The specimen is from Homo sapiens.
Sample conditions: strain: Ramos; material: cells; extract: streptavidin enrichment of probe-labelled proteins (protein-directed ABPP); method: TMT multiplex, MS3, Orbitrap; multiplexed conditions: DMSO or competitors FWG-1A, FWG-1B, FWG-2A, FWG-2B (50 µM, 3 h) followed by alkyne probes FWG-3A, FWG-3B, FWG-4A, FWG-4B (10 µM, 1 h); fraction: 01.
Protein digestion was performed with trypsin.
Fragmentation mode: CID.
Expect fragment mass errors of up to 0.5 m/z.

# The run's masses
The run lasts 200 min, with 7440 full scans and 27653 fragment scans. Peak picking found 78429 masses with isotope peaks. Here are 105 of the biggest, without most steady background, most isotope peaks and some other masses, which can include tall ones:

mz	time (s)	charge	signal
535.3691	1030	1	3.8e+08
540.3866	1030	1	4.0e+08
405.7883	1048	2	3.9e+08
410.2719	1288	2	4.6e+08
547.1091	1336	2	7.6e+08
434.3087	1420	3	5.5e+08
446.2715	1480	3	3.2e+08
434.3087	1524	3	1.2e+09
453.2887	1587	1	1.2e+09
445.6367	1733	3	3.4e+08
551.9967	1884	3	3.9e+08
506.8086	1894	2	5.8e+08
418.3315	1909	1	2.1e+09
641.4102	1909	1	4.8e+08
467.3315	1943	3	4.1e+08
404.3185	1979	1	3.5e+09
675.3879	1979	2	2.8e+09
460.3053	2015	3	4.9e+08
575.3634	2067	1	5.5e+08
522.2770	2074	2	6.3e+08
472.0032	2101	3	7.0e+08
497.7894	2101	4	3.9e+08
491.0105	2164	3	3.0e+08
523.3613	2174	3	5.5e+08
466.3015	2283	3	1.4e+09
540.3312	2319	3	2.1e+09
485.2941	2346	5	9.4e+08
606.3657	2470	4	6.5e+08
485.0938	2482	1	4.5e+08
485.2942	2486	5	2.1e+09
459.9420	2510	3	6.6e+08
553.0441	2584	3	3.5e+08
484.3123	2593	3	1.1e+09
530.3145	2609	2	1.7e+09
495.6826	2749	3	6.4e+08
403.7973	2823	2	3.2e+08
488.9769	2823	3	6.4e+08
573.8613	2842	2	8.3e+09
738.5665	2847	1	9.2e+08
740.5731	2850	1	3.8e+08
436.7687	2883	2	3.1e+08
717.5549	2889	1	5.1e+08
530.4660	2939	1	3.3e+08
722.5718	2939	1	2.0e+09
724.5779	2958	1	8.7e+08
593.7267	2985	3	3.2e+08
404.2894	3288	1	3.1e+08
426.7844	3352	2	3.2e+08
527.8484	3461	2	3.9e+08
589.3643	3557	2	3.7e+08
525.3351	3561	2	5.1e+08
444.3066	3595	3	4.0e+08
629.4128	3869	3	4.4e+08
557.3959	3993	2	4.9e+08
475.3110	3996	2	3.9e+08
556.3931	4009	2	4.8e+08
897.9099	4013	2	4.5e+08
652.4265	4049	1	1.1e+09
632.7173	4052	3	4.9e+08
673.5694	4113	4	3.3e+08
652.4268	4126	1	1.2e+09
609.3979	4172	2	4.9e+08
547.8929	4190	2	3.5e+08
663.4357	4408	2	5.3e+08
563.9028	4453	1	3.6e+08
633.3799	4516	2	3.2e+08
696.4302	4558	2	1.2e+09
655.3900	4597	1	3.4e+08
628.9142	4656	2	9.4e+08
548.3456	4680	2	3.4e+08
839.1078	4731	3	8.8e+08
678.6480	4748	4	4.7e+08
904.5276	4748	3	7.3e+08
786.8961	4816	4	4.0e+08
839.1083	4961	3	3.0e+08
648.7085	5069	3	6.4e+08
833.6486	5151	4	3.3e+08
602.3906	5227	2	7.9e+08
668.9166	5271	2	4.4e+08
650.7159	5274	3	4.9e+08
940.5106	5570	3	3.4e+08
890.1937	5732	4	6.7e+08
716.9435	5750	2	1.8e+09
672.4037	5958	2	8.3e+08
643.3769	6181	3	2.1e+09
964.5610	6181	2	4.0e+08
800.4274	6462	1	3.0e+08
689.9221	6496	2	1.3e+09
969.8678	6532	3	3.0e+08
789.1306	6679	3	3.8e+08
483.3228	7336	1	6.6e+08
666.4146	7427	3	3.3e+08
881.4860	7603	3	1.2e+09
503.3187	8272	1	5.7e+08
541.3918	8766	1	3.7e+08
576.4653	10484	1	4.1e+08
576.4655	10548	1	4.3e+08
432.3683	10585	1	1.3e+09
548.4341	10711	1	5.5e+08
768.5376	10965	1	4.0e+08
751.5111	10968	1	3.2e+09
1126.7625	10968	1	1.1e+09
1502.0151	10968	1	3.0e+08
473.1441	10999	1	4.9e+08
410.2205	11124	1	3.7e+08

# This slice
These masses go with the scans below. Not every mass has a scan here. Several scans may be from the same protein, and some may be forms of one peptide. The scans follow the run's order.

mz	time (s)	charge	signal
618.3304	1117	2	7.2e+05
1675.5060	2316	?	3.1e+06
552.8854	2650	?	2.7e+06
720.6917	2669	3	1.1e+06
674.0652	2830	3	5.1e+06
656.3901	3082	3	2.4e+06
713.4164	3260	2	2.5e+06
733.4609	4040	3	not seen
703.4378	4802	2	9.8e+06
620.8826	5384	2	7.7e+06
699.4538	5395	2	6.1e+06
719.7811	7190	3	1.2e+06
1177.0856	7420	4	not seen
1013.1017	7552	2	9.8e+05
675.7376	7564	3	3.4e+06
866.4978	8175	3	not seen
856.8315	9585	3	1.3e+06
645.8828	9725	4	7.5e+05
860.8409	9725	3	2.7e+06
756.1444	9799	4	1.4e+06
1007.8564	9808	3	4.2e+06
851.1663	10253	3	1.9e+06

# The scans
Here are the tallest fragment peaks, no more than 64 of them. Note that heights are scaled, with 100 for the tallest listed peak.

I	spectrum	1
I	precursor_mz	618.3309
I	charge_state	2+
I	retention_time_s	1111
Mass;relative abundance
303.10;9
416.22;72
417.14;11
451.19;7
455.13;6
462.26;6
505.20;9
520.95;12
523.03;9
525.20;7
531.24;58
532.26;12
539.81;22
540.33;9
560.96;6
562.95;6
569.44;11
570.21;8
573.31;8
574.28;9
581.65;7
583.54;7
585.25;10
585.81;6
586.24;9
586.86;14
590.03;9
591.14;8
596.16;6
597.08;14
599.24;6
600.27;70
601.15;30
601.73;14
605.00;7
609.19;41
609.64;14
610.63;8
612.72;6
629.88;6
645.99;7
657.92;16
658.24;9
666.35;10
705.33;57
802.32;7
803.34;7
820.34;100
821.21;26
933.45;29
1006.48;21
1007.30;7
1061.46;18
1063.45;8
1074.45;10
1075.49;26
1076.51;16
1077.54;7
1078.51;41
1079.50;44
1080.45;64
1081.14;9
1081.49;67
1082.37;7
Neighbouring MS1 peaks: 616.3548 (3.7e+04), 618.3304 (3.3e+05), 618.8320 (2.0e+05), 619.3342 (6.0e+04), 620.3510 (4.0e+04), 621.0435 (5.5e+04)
Suggested sequence: [TMTpro]-EAAENELR, probability 70%
Protein: Isoform 3 of Dystonin (DST, Q03001-3), if the peptide is right
Ion assignments: 505.20: b2+ | 531.24: y4+ | 532.26: y4+ isotope | 609.19: precursor-H2O++ | 705.33: b4+ | 1061.46: b7+

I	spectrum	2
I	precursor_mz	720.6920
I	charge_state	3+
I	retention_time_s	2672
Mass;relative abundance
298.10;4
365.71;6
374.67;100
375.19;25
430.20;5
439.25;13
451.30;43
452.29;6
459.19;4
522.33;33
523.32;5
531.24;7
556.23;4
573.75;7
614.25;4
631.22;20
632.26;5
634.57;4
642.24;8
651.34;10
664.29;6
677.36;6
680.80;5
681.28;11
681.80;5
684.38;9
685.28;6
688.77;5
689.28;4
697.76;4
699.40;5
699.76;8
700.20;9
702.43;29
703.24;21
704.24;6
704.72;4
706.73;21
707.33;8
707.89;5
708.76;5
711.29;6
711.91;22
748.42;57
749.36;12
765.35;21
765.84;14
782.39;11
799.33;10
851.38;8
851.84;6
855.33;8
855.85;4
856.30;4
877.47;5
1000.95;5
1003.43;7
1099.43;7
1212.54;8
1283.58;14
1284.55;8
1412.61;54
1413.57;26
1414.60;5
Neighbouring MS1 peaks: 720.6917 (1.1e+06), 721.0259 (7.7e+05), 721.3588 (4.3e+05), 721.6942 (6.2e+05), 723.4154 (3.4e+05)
Suggested sequence: ETEVGDPAGNELAEPEAK[TMTpro], probability 99%
Protein: tRNA-dihydrouridine(47) synthase [NAD(P)(+)]-like (DUS3L, Q96G46)
Ion assignments: 374.67: y4++ | 439.25: y5++ | 451.30: y1+ | 452.29: y1+ isotope | 459.19: b4+ | 522.33: y2+ | 523.32: y2+ isotope | 531.24: y7++ | 631.22: b6+ | 632.26: b6+ isotope | 642.24: b13++ | 651.34: y3+ | 681.28: y10++ | 697.76: b14-H2O++ | 700.20: a7+ | 706.73: b14++ | 748.42: y4+ | 749.36: y4+ isotope | 765.35: y12++ | 799.33: b8+ | 851.38: y14++ | 855.33: b17++ | 877.47: y5+ | 1099.43: b11+ | 1212.54: b12+ | 1283.58: b13+ | 1284.55: b13+ isotope | 1412.61: b14+ | 1413.57: b14+ isotope

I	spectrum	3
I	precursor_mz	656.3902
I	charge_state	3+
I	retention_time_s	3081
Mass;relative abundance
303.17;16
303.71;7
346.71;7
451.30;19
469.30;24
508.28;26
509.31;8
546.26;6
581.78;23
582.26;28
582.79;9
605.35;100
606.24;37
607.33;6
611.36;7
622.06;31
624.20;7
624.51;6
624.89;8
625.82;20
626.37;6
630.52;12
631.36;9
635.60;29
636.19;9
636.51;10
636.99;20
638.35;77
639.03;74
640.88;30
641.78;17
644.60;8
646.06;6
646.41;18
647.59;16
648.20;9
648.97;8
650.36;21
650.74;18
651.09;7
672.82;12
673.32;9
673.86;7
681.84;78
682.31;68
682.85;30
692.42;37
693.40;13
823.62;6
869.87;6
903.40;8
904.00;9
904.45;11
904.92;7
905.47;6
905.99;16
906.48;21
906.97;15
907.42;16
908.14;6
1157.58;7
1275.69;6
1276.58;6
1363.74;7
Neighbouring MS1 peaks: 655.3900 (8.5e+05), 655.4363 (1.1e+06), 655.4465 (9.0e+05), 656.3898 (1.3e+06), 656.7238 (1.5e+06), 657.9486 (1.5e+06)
Suggested sequence: [TMTpro]-RFTPPSTALSPGK[TMTpro], probability 99%
Protein: Runt-related transcription factor 1 (RUNX1, Q01196)
Ion assignments: 303.17: y3++ | 346.71: y4++ | 451.30: y1+ | 508.28: y2+ | 509.31: y2+ isotope | 546.26: b7++ | 582.26: b8++ | 605.35: y3+ | 606.24: y3+ isotope | 638.35: b9++ | 650.36: precursor-H2O+++ | 672.82: b10-H2O++ | 681.84: b10++ | 692.42: y4+ | 693.40: y4+ isotope | 903.40: b5+ | 1275.69: b9+

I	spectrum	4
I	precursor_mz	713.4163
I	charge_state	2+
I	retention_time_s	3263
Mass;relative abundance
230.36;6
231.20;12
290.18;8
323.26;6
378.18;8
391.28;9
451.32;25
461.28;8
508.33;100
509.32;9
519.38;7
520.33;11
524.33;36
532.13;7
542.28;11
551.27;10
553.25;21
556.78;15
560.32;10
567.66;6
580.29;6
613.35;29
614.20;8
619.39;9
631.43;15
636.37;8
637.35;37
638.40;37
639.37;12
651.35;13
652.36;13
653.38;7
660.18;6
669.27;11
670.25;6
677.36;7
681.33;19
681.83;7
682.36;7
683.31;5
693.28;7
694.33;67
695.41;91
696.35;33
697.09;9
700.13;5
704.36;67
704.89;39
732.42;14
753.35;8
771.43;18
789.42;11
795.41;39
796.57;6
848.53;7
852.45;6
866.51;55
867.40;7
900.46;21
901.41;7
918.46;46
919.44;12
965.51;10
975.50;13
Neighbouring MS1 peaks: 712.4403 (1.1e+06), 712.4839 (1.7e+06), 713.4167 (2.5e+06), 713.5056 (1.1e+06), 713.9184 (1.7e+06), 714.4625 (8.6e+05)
Suggested sequence: TVIFVATGEGK[TMTpro], probability 99%
Protein: 6-phosphogluconolactonase (PGLS, O95336)
Ion assignments: 451.32: y1+ | 461.28: b4+ | 508.33: y2+ | 509.32: y2+ isotope | 542.28: b5-H2O+ | 556.78: y8++ | 560.32: b5+ | 613.35: b6-H2O+ or y9++ | 619.39: y3-H2O+ | 631.43: b6+ | 637.35: y3+ | 677.36: y4-NH3+ | 694.33: y4+ | 704.36: precursor-H2O++ | 732.42: b7+ | 771.43: b8-H2O+ | 789.42: b8+ | 795.41: y5+ | 796.57: y5+ isotope | 848.53: y6-H2O+ | 866.51: y6+ | 867.40: y6+ isotope | 900.46: b9-H2O+ | 901.41: b9-H2O+ isotope | 918.46: b9+ | 919.44: b9+ isotope | 965.51: y7+ | 975.50: b10+

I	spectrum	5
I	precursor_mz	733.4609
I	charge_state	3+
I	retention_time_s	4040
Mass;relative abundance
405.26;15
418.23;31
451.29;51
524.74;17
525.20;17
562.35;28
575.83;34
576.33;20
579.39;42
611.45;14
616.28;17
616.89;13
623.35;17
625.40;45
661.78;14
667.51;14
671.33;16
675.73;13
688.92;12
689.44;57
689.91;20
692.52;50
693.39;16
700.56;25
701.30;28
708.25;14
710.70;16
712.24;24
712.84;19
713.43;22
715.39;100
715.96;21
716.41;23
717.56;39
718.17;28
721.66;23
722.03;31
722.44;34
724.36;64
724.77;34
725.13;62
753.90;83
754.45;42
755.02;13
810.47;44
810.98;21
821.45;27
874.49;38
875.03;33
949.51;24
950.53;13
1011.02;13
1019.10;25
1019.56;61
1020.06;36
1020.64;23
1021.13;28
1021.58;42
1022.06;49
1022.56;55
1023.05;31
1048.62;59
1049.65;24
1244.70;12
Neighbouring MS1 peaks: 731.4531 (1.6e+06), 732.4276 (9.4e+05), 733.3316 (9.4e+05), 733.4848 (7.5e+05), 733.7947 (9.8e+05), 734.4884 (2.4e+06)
Suggested sequence: [TMTpro]-K[TMTpro]LQATVQELQK[TMTpro], probability 99%
Protein: Coronin-1A (CORO1A, P31146)
Ion assignments: 451.29: y1+ | 524.74: y6++ | 562.35: y2-NH3+ | 576.33: b5++ | 579.39: y2+ | 625.40: b6++ | 689.44: b7++ | 692.52: y3+ | 693.39: y3+ isotope | 753.90: b8++ | 810.47: b9++ | 821.45: y4+ | 874.49: b10++ | 949.51: y5+ | 950.53: y5+ isotope | 1048.62: y6+

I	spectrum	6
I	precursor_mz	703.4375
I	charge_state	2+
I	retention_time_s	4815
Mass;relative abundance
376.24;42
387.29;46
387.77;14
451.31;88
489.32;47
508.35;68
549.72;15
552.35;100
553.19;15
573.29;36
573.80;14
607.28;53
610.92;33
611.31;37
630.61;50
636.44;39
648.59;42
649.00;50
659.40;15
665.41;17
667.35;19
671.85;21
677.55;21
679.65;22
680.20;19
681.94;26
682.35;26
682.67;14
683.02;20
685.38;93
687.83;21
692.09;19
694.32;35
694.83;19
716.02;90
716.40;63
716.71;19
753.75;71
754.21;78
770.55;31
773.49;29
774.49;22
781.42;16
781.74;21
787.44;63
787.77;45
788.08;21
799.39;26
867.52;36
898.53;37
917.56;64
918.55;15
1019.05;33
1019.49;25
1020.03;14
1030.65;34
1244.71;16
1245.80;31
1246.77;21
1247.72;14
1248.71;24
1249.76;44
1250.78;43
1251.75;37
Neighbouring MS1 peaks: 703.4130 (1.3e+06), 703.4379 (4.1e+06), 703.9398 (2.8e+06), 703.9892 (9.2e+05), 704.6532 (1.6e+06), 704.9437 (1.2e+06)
Suggested sequence: [TMTpro]-AIFYVGK[TMTpro], probability 99%
Protein: Ankyrin repeat and LEM domain-containing protein 1 (ANKLE1, Q8NAG6)
Ion assignments: 376.24: b1+ | 451.31: y1+ | 489.32: b2+ | 508.35: y2+ | 607.28: y3+ | 636.44: b3+ | 694.32: precursor-H2O++ | 770.55: y4+ | 781.42: b4-H2O+ | 799.39: b4+ | 898.53: b5+ | 917.56: y5+ | 918.55: y5+ isotope | 1030.65: y6+

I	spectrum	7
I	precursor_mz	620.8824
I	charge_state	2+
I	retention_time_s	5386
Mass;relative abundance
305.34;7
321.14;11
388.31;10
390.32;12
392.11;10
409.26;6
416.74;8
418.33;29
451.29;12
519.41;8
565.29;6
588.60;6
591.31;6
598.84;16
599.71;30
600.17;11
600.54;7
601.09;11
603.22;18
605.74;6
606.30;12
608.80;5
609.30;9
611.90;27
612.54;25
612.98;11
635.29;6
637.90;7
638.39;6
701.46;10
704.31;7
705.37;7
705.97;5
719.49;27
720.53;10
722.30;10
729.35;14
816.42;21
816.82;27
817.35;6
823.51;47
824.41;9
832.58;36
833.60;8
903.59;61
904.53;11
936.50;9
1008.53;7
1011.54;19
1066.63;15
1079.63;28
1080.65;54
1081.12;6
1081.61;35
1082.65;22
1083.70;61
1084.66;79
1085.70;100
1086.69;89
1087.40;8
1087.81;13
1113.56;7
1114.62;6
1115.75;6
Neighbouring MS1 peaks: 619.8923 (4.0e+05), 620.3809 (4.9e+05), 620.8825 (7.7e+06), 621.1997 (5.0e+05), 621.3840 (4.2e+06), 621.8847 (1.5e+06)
Suggested sequence: [TMTpro]-ITSLLAYR, probability 99%
Protein: Protein TASOR (TASOR, Q9UK61)
Ion assignments: 321.14: y2-NH3+ | 390.32: a1+ | 409.26: y3+ | 418.33: b1+ | 519.41: b2+ | 606.30: b3+ | 611.90: precursor-H2O++ | 635.29: y5+ | 701.46: b4-H2O+ | 705.37: y6-NH3+ | 719.49: b4+ | 720.53: b4+ isotope | 722.30: y6+ | 823.51: y7+ | 824.41: y7+ isotope | 832.58: b5+ | 833.60: b5+ isotope | 903.59: b6+ | 904.53: b6+ isotope | 1066.63: b7+

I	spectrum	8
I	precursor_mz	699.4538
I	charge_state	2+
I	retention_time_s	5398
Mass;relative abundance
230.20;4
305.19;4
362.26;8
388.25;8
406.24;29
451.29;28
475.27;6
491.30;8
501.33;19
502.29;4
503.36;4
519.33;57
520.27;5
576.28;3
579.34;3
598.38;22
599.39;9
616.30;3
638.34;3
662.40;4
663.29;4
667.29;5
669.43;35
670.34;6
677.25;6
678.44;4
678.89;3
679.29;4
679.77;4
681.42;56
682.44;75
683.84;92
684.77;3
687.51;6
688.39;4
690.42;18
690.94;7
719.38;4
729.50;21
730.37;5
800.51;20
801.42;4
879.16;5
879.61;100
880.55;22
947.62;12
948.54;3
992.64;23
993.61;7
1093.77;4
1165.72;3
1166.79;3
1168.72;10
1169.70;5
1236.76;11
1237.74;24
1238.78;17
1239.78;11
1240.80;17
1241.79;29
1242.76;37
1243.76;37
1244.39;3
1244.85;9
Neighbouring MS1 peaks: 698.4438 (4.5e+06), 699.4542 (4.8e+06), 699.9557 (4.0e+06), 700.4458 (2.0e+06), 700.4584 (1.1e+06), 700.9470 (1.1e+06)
Suggested sequence: [TMTpro]-TLPIAFK[TMTpro], probability 99%
Protein: Runt-related transcription factor 1 (RUNX1, Q01196)
Ion assignments: 406.24: b1+ | 451.29: y1+ | 491.30: a2+ | 501.33: b2-H2O+ | 519.33: b2+ | 520.27: b2+ isotope | 598.38: y2+ or b3-H2O+ | 616.30: b3+ | 669.43: y3+ | 670.34: y3+ isotope | 690.42: precursor-H2O++ | 729.50: b4+ | 730.37: b4+ isotope | 800.51: b5+ | 801.42: b5+ isotope | 879.61: y5+ | 880.55: y5+ isotope | 947.62: b6+ | 948.54: b6+ isotope | 992.64: y6+ | 993.61: y6+ isotope

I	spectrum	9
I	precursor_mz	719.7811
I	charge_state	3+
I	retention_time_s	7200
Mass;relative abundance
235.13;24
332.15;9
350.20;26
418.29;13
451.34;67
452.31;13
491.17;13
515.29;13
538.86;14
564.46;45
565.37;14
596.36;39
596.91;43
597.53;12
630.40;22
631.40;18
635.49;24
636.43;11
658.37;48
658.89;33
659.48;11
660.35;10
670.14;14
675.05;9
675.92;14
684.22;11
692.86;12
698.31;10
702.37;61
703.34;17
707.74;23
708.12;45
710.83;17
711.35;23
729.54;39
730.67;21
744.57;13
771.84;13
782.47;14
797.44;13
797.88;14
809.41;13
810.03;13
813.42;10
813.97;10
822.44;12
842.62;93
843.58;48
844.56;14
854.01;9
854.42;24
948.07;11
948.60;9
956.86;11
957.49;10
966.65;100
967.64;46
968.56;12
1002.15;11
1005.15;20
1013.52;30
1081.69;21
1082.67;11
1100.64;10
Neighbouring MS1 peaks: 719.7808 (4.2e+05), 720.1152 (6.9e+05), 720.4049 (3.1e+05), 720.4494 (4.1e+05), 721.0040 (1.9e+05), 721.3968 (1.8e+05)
Suggested sequence: [TMTpro]-IVLVLPHDPSFAIK[TMTpro], probability 99%
Protein: N-acetyltransferase ESCO2 (ESCO2, Q56NI9)
Ion assignments: 418.29: b1+ | 451.34: y1+ | 452.31: y1+ isotope | 538.86: b7++ | 564.46: y2+ | 565.37: y2+ isotope | 596.36: b8++ | 630.40: b3+ | 635.49: y3+ | 636.43: y3+ isotope | 658.37: y9++ | 729.54: b4+ | 730.67: b4+ isotope | 782.47: y4+ | 797.44: b12++ | 842.62: b5+ | 843.58: b5+ isotope | 854.01: b13++ | 948.60: y6-H2O+ | 966.65: y6+ | 967.64: y6+ isotope | 1081.69: y7+ | 1082.67: y7+ isotope

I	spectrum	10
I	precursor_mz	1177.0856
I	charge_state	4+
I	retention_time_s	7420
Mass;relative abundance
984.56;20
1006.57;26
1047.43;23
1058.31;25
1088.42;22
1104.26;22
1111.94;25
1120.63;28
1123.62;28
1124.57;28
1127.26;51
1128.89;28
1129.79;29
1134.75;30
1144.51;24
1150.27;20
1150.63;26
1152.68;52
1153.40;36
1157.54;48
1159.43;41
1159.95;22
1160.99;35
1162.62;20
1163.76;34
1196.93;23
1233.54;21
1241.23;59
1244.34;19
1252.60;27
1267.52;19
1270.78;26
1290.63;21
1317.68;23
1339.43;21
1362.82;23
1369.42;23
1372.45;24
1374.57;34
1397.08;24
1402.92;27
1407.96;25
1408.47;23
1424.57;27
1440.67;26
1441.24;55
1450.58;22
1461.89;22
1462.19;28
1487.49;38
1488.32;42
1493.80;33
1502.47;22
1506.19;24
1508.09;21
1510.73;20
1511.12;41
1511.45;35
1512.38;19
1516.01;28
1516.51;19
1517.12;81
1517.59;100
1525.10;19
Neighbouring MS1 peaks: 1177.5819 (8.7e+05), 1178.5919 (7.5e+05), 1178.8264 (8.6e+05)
Suggested sequence: no confident match

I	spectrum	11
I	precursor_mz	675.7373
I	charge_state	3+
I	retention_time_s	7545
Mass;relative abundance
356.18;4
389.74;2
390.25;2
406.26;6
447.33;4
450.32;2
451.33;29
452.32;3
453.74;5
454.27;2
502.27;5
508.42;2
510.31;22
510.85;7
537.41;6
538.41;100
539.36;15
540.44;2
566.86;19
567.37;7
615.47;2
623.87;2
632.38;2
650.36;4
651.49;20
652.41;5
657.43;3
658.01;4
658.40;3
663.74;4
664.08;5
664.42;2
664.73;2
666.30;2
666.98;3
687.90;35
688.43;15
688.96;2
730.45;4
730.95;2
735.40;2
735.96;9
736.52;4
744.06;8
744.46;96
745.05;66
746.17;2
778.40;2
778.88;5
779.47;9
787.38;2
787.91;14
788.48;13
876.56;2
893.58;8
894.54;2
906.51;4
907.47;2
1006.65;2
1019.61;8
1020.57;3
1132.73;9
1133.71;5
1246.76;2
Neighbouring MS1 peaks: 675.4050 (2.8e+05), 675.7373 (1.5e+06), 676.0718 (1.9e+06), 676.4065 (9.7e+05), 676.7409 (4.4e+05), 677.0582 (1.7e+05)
Suggested sequence: [TMTpro]-TPFQQIINQISK[TMTpro], probability 99%
Protein: Dual specificity protein kinase TTK (TTK, P33981)
Ion assignments: 406.26: b1+ | 447.33: y5++ | 451.33: y1+ | 452.32: y1+ isotope | 510.31: b6++ | 538.41: y2+ | 539.36: y2+ isotope | 566.86: b7++ | 623.87: b8++ | 650.36: b3+ | 651.49: y3+ | 652.41: y3+ isotope | 687.90: b9++ | 744.46: b10++ | 778.40: b4+ | 779.47: y4+ | 787.91: b11++ | 876.56: y5-NH3+ | 893.58: y5+ | 894.54: y5+ isotope | 906.51: b5+ | 907.47: b5+ isotope | 1006.65: y6+ | 1019.61: b6+ | 1020.57: b6+ isotope | 1132.73: b7+ | 1133.71: b7+ isotope | 1246.76: b8+

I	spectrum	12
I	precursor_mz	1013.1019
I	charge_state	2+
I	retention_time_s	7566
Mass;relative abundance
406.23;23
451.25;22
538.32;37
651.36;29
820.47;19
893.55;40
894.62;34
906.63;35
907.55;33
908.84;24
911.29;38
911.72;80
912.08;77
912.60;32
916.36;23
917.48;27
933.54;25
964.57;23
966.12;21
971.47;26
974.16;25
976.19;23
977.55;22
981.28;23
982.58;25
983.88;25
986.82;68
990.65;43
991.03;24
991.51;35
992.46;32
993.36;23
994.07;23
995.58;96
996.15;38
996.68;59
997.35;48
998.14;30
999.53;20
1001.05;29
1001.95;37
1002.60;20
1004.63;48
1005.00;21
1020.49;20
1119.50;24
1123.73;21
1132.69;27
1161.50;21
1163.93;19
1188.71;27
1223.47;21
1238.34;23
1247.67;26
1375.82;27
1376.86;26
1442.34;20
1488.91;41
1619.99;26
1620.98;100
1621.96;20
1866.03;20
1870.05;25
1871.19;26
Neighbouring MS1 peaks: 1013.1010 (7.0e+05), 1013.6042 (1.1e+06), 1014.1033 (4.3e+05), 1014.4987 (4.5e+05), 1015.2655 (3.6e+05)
Same neutral mass as scan 11, in a different charge state and at about the same time. Shared peaks include that scan's b1+, b5+, b7+, y1+, y2+, y3+ and y5+.
Suggested sequence: [TMTpro]-TPFQQIINQISK[TMTpro], probability 99%
Protein: Dual specificity protein kinase TTK (TTK, P33981)
Ion assignments: 406.23: b1+ | 451.25: y1+ | 538.32: y2+ | 651.36: y3+ | 893.55: y5+ | 906.63: b5+ | 1002.60: b6-NH3+ | 1119.50: y7+ | 1132.69: b7+ | 1247.67: y8+ | 1375.82: y9+ | 1376.86: y9+ isotope | 1619.99: y11+

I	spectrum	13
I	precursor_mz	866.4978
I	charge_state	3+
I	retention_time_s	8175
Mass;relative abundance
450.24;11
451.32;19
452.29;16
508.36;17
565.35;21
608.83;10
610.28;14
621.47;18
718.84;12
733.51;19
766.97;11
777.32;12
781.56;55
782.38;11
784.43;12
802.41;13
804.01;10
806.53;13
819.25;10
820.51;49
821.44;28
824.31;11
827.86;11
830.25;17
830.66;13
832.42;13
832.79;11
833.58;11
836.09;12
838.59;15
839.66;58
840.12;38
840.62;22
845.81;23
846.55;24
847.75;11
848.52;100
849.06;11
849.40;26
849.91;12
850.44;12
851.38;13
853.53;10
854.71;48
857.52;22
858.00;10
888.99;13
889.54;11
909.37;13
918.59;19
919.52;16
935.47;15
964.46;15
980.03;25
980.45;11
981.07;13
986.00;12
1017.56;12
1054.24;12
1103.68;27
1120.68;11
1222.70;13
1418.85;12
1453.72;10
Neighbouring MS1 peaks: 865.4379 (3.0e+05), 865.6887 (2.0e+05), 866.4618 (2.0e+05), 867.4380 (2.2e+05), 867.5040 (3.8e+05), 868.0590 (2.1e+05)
Suggested sequence: [TMTpro]-FLPASPYVSDLGQHPVLLALR, probability 99%
Protein: Protein MMS22-like (MMS22L, Q6ZRQ5)
Ion assignments: 565.35: b2+ | 608.83: y11++ | 733.51: b4+ | 781.56: y7+ | 782.38: y7+ isotope | 820.51: b5+ | 821.44: b5+ isotope | 840.12: b13++ | 889.54: y16++ or a6+ | 918.59: y8+ | 1017.56: y19++ | 1103.68: y10+ | 1418.85: y13+

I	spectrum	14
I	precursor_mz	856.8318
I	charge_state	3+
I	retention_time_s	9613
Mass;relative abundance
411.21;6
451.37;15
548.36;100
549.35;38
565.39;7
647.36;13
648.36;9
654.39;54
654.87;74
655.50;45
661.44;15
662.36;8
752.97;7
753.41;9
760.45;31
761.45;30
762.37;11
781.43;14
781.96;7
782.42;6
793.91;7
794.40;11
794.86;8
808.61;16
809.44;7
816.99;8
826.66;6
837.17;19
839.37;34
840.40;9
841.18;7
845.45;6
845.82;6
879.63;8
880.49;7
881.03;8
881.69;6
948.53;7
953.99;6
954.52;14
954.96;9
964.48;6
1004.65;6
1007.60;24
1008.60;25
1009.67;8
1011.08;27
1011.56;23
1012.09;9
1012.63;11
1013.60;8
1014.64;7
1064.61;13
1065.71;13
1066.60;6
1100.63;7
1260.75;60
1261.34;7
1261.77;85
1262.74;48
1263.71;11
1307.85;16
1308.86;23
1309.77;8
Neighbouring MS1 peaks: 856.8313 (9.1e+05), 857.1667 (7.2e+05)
Suggested sequence: [TMTpro]-ISEM[Oxidation]LLGPVPPSFAFLPK[TMTpro] via the M+1 peak, probability 99%
Protein: tRNA-dihydrouridine(47) synthase [NAD(P)(+)]-like (DUS3L, Q96G46)
Ion assignments: 451.37: y1+ | 548.36: y2+ | 549.35: y2+ isotope | 654.87: y9++ | 661.44: y3+ | 662.36: y3+ isotope | 753.41: a4+ | 781.43: b4+ | 808.61: y4+ | 809.44: y4+ isotope | 879.63: y5+ | 954.52: b15++ | 1007.60: b6+ | 1008.60: y6-H2O+ | 1064.61: b7+ | 1260.75: b9+ | 1307.85: y9+

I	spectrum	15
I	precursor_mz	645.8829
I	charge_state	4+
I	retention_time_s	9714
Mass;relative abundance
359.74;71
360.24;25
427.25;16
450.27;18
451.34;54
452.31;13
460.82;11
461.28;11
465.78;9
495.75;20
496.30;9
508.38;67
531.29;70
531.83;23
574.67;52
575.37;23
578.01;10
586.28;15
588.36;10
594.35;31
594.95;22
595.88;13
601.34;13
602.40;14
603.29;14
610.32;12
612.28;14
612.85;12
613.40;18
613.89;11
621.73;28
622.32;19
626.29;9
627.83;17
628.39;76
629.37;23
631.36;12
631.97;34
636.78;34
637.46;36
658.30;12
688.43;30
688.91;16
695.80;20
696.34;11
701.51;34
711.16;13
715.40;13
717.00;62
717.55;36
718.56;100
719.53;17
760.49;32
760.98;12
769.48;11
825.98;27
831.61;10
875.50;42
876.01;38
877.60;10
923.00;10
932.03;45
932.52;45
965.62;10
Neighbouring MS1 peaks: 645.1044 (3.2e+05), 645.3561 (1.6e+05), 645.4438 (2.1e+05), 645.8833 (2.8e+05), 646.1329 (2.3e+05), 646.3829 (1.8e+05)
Suggested sequence: [TMTpro]-VALIC[Carbamidomethyl]EASGGGAFLVLPLGK[TMTpro], probability 99%
Protein: Coronin-1A (CORO1A, P31146)
Ion assignments: 359.74: y4++ | 451.34: y1+ | 452.31: y1+ isotope | 508.38: y2+ | 588.36: b3+ | 631.97: b10++ | 688.43: y11++ | 695.80: b12++ | 701.51: b4+ | 717.00: y12++ | 718.56: y4+ | 719.53: y4+ isotope | 760.49: y13++ | 769.48: b13++ | 825.98: b14++ | 831.61: y5+ | 875.50: b15++ | 932.03: b16++

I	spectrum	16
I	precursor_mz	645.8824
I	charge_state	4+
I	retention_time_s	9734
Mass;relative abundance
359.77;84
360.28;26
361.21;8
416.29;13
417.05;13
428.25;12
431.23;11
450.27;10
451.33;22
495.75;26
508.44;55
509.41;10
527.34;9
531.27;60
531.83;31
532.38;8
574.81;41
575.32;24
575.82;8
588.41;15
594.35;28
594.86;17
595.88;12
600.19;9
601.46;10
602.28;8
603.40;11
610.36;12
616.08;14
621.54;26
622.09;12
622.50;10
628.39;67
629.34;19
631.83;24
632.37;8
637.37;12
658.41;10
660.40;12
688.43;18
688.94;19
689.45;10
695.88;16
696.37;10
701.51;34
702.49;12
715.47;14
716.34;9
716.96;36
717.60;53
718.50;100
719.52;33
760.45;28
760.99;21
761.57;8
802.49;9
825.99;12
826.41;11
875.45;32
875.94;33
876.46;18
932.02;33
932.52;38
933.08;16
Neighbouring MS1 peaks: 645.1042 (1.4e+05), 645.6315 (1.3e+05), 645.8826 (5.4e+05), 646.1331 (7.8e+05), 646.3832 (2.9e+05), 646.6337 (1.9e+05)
Same precursor as scan 15 and at about the same time. Recurring here: that scan's b15++, b16++, y1+, y2+, y4+, y4++, y11++ and y12++.
Suggested sequence: [TMTpro]-VALIC[Carbamidomethyl]EASGGGAFLVLPLGK[TMTpro], probability 99%
Protein: Coronin-1A (CORO1A, P31146)
Ion assignments: 359.77: y4++ | 451.33: y1+ | 508.44: y2+ | 509.41: y2+ isotope | 588.41: b3+ | 603.40: y3-H2O+ or b9++ | 621.54: y3+ | 631.83: b10++ | 660.40: b11++ or y10++ | 688.43: y11++ | 695.88: b12++ | 701.51: b4+ | 702.49: b4+ isotope | 716.96: y12++ | 718.50: y4+ | 719.52: y4+ isotope | 760.45: y13++ or b13-H2O++ | 825.99: b14++ | 875.94: b15++ | 932.52: b16++

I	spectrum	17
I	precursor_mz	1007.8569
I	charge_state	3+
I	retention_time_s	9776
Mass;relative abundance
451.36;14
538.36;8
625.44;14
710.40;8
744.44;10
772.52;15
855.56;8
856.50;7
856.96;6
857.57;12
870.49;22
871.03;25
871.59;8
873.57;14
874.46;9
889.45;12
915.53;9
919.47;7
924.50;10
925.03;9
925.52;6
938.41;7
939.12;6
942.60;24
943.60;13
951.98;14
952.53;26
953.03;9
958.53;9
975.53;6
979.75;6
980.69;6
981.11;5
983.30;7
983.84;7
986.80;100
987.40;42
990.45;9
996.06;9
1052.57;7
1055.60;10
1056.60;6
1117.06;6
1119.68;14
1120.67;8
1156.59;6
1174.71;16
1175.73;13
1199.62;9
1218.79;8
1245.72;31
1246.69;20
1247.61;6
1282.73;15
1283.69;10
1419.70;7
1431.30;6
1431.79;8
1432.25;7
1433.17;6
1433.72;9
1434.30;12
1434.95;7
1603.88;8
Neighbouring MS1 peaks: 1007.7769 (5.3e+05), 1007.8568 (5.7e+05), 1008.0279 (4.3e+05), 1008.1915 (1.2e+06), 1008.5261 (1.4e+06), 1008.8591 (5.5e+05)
Suggested sequence: [TMTpro]-YFEITSEAPFLHYLSM[Oxidation]FSSK[TMTpro], probability 99%
Protein: Coronin-1A (CORO1A, P31146)
Ion assignments: 451.36: y1+ | 538.36: y2+ | 625.44: y3+ | 710.40: y9++ | 744.44: b3+ | 772.52: y4+ | 857.57: b4+ | 870.49: b12++ | 889.45: y12++ | 915.53: y13-H2O++ | 919.47: y5+ | 924.50: y13++ | 951.98: b13++ | 958.53: b5+ | 1119.68: y7+ | 1120.67: y7+ isotope | 1156.59: b7-H2O+ | 1174.71: b7+ | 1175.73: b7+ isotope | 1245.72: b8+ | 1246.69: b8+ isotope | 1282.73: y8+ | 1283.69: y8+ isotope | 1419.70: y9+

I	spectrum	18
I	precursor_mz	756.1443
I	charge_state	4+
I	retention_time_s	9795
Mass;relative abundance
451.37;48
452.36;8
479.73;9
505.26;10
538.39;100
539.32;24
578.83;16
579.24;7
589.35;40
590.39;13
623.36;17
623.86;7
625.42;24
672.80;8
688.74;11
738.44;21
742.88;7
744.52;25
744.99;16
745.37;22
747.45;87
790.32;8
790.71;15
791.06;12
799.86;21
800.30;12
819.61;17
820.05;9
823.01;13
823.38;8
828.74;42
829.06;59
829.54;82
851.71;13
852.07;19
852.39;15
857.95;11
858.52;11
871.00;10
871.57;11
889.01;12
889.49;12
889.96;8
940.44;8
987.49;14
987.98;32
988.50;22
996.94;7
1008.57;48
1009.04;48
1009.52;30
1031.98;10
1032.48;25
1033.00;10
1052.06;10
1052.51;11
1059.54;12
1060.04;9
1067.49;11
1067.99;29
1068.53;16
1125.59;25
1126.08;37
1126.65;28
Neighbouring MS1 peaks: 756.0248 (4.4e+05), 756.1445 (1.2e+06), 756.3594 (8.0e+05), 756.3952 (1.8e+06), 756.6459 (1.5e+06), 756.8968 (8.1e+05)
Same neutral mass as scan 17, at another charge and at about the same time. The peaks in common include that scan's b3+, y1+, y2+, y3+ and y12++.
Suggested sequence: [TMTpro]-YFEITSEAPFLHYLSM[Oxidation]FSSK[TMTpro], probability 99%
Protein: Coronin-1A (CORO1A, P31146)
Ion assignments: 451.37: y1+ | 452.36: y1+ isotope | 538.39: y2+ | 539.32: y2+ isotope | 625.42: y3+ | 744.52: b3+ | 889.01: y12++ | 1008.57: b14++ | 1032.48: y15++ | 1052.06: b15++ | 1125.59: b16++

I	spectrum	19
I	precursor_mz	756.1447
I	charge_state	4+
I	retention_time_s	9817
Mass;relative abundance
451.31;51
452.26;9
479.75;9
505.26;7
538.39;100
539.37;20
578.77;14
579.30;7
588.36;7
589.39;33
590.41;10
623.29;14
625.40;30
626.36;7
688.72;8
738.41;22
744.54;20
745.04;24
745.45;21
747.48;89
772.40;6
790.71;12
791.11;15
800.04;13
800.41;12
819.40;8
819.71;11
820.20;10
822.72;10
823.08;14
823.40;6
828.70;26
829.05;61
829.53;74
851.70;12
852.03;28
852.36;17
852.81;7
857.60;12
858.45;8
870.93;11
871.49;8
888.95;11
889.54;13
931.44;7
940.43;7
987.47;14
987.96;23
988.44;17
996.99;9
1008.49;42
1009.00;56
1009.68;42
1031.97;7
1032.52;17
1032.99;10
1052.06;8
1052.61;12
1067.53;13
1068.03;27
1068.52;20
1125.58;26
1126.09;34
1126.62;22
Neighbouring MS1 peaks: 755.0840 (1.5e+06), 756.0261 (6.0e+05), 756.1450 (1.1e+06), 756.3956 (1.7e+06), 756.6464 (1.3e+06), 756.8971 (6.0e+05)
Same neutral mass as scan 17, in a different charge state. Recurring here: scan 17's b3+, b4+, b12++, y1+, y2+, y3+, y4+ and y12++.
Suggested sequence: [TMTpro]-YFEITSEAPFLHYLSM[Oxidation]FSSK[TMTpro], probability 99%
Protein: Coronin-1A (CORO1A, P31146)
Ion assignments: 451.31: y1+ | 452.26: y1+ isotope | 538.39: y2+ | 539.37: y2+ isotope | 625.40: y3+ | 626.36: y3+ isotope | 688.72: y15+++ | 744.54: b3+ | 745.45: b10++ | 772.40: y4+ | 852.36: y19+++ | 857.60: b4+ | 858.45: b4+ isotope | 870.93: b12++ | 888.95: y12++ | 940.43: b5-H2O+ | 1009.00: b14++ | 1032.52: y15++ | 1052.06: b15++ | 1125.58: b16++

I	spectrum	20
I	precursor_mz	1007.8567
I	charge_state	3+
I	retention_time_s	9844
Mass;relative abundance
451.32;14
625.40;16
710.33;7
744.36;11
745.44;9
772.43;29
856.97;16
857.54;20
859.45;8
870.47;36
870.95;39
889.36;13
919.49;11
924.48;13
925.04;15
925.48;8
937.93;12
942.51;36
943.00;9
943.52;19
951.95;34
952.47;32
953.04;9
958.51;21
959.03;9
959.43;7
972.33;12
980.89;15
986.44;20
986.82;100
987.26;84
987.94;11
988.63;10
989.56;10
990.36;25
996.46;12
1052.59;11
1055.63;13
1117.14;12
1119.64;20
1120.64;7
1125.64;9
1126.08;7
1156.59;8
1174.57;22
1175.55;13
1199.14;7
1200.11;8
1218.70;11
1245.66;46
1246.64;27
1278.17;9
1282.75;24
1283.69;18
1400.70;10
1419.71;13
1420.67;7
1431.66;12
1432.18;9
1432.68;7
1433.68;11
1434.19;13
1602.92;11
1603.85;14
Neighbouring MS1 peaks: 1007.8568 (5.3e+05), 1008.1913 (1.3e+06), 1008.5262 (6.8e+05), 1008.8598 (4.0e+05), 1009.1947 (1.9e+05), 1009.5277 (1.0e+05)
Same neutral mass as scan 18, at another charge. Recurring here: scan 18's b3+, b16++, y1+, y3+ and y12++.
Suggested sequence: [TMTpro]-YFEITSEAPFLHYLSM[Oxidation]FSSK[TMTpro], probability 99%
Protein: Coronin-1A (CORO1A, P31146)
Ion assignments: 451.32: y1+ | 625.40: y3+ | 710.33: y9++ | 744.36: b3+ | 772.43: y4+ | 857.54: b4+ | 870.95: b12++ | 889.36: y12++ | 919.49: y5+ | 924.48: y13++ | 943.00: b13-H2O++ | 951.95: b13++ | 958.51: b5+ | 1119.64: y7+ | 1120.64: y7+ isotope | 1125.64: b16++ | 1156.59: b7-H2O+ | 1174.57: b7+ | 1175.55: b7+ isotope | 1199.14: b17++ | 1245.66: b8+ | 1246.64: b8+ isotope | 1282.75: y8+ | 1283.69: y8+ isotope | 1419.71: y9+ | 1420.67: y9+ isotope | 1602.92: b11+

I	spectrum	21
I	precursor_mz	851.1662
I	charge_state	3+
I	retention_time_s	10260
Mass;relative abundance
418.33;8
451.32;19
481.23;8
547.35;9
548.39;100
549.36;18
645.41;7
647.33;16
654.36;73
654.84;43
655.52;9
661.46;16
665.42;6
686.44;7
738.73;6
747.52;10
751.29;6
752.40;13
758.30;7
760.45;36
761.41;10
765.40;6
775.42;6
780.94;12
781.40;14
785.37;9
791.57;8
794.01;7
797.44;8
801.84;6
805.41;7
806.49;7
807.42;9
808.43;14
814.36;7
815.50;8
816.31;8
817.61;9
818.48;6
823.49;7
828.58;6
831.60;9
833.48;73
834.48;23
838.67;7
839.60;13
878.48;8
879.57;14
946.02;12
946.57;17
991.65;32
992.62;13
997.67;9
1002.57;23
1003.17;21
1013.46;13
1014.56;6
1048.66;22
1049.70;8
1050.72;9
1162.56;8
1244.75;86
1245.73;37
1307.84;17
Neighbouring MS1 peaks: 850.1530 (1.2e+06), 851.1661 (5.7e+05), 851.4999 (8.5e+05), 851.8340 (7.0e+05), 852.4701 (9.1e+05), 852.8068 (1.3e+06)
Suggested sequence: [TMTpro]-ISEMLLGPVPPSFAFLPK[TMTpro], probability 99%
Protein: tRNA-dihydrouridine(47) synthase [NAD(P)(+)]-like (DUS3L, Q96G46)
Ion assignments: 418.33: b1+ | 451.32: y1+ | 548.39: y2+ | 549.36: y2+ isotope | 645.41: y9-H2O++ | 654.36: y9++ | 661.46: y3+ | 752.40: y11++ | 765.40: b4+ | 781.40: y12++ | 791.57: y4-NH3+ | 808.43: y4+ | 878.48: b5+ | 879.57: y5+ | 946.02: b15++ | 991.65: b6+ | 992.62: b6+ isotope | 1002.57: b16++ | 1048.66: b7+ | 1049.70: b7+ isotope | 1244.75: b9+ | 1245.73: b9+ isotope | 1307.84: y9+

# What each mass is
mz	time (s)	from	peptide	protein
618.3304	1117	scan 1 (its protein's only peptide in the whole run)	[TMTpro]-EAAENELR (uncertain)	DST, if the peptide is right (rests on one peptide)
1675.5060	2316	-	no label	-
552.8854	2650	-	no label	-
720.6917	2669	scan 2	ETEVGDPAGNELAEPEAK[TMTpro]	DUS3L
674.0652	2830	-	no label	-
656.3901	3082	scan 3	[TMTpro]-RFTPPSTALSPGK[TMTpro]	RUNX1
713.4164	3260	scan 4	TVIFVATGEGK[TMTpro]	PGLS
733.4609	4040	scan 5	[TMTpro]-K[TMTpro]LQATVQELQK[TMTpro]	CORO1A
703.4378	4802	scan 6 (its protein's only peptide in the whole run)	[TMTpro]-AIFYVGK[TMTpro]	ANKLE1 (rests on one peptide)
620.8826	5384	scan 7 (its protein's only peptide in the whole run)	[TMTpro]-ITSLLAYR	TASOR (rests on one peptide)
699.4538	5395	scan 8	[TMTpro]-TLPIAFK[TMTpro]	RUNX1
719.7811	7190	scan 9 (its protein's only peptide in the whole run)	[TMTpro]-IVLVLPHDPSFAIK[TMTpro]	ESCO2 (rests on one peptide)
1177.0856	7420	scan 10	no label	-
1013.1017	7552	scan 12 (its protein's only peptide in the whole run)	[TMTpro]-TPFQQIINQISK[TMTpro]	TTK (rests on one peptide)
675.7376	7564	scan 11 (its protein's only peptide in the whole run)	[TMTpro]-TPFQQIINQISK[TMTpro]	TTK (rests on one peptide)
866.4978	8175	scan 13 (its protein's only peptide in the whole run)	[TMTpro]-FLPASPYVSDLGQHPVLLALR	MMS22L (rests on one peptide)
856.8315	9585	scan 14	[TMTpro]-ISEM[Oxidation]LLGPVPPSFAFLPK[TMTpro] via the M+1 peak	DUS3L
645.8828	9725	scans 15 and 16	[TMTpro]-VALIC[Carbamidomethyl]EASGGGAFLVLPLGK[TMTpro]	CORO1A
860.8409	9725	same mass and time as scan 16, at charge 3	[TMTpro]-VALIC[Carbamidomethyl]EASGGGAFLVLPLGK[TMTpro]	CORO1A
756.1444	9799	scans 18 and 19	[TMTpro]-YFEITSEAPFLHYLSM[Oxidation]FSSK[TMTpro]	CORO1A
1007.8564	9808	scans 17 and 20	[TMTpro]-YFEITSEAPFLHYLSM[Oxidation]FSSK[TMTpro]	CORO1A
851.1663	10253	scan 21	[TMTpro]-ISEMLLGPVPPSFAFLPK[TMTpro]	DUS3L

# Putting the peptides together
- Scans 2, 14 and 21: 2 peptides of tRNA-dihydrouridine(47) synthase [NAD(P)(+)]-like (DUS3L, Q96G46). These scans cover residues 56-73 and 626-643 of its 650 residues.
- Scans 3 and 8: 2 peptides of Runt-related transcription factor 1 (RUNX1, Q01196). These scans cover residues 12-24 and 84-90 of its 453 residues.
- Scans 5, 15, 16, 17, 18, 19 and 20: 3 peptides of Coronin-1A (CORO1A, P31146). These scans cover residues 47-66, 294-313 and 439-449 of its 461 residues.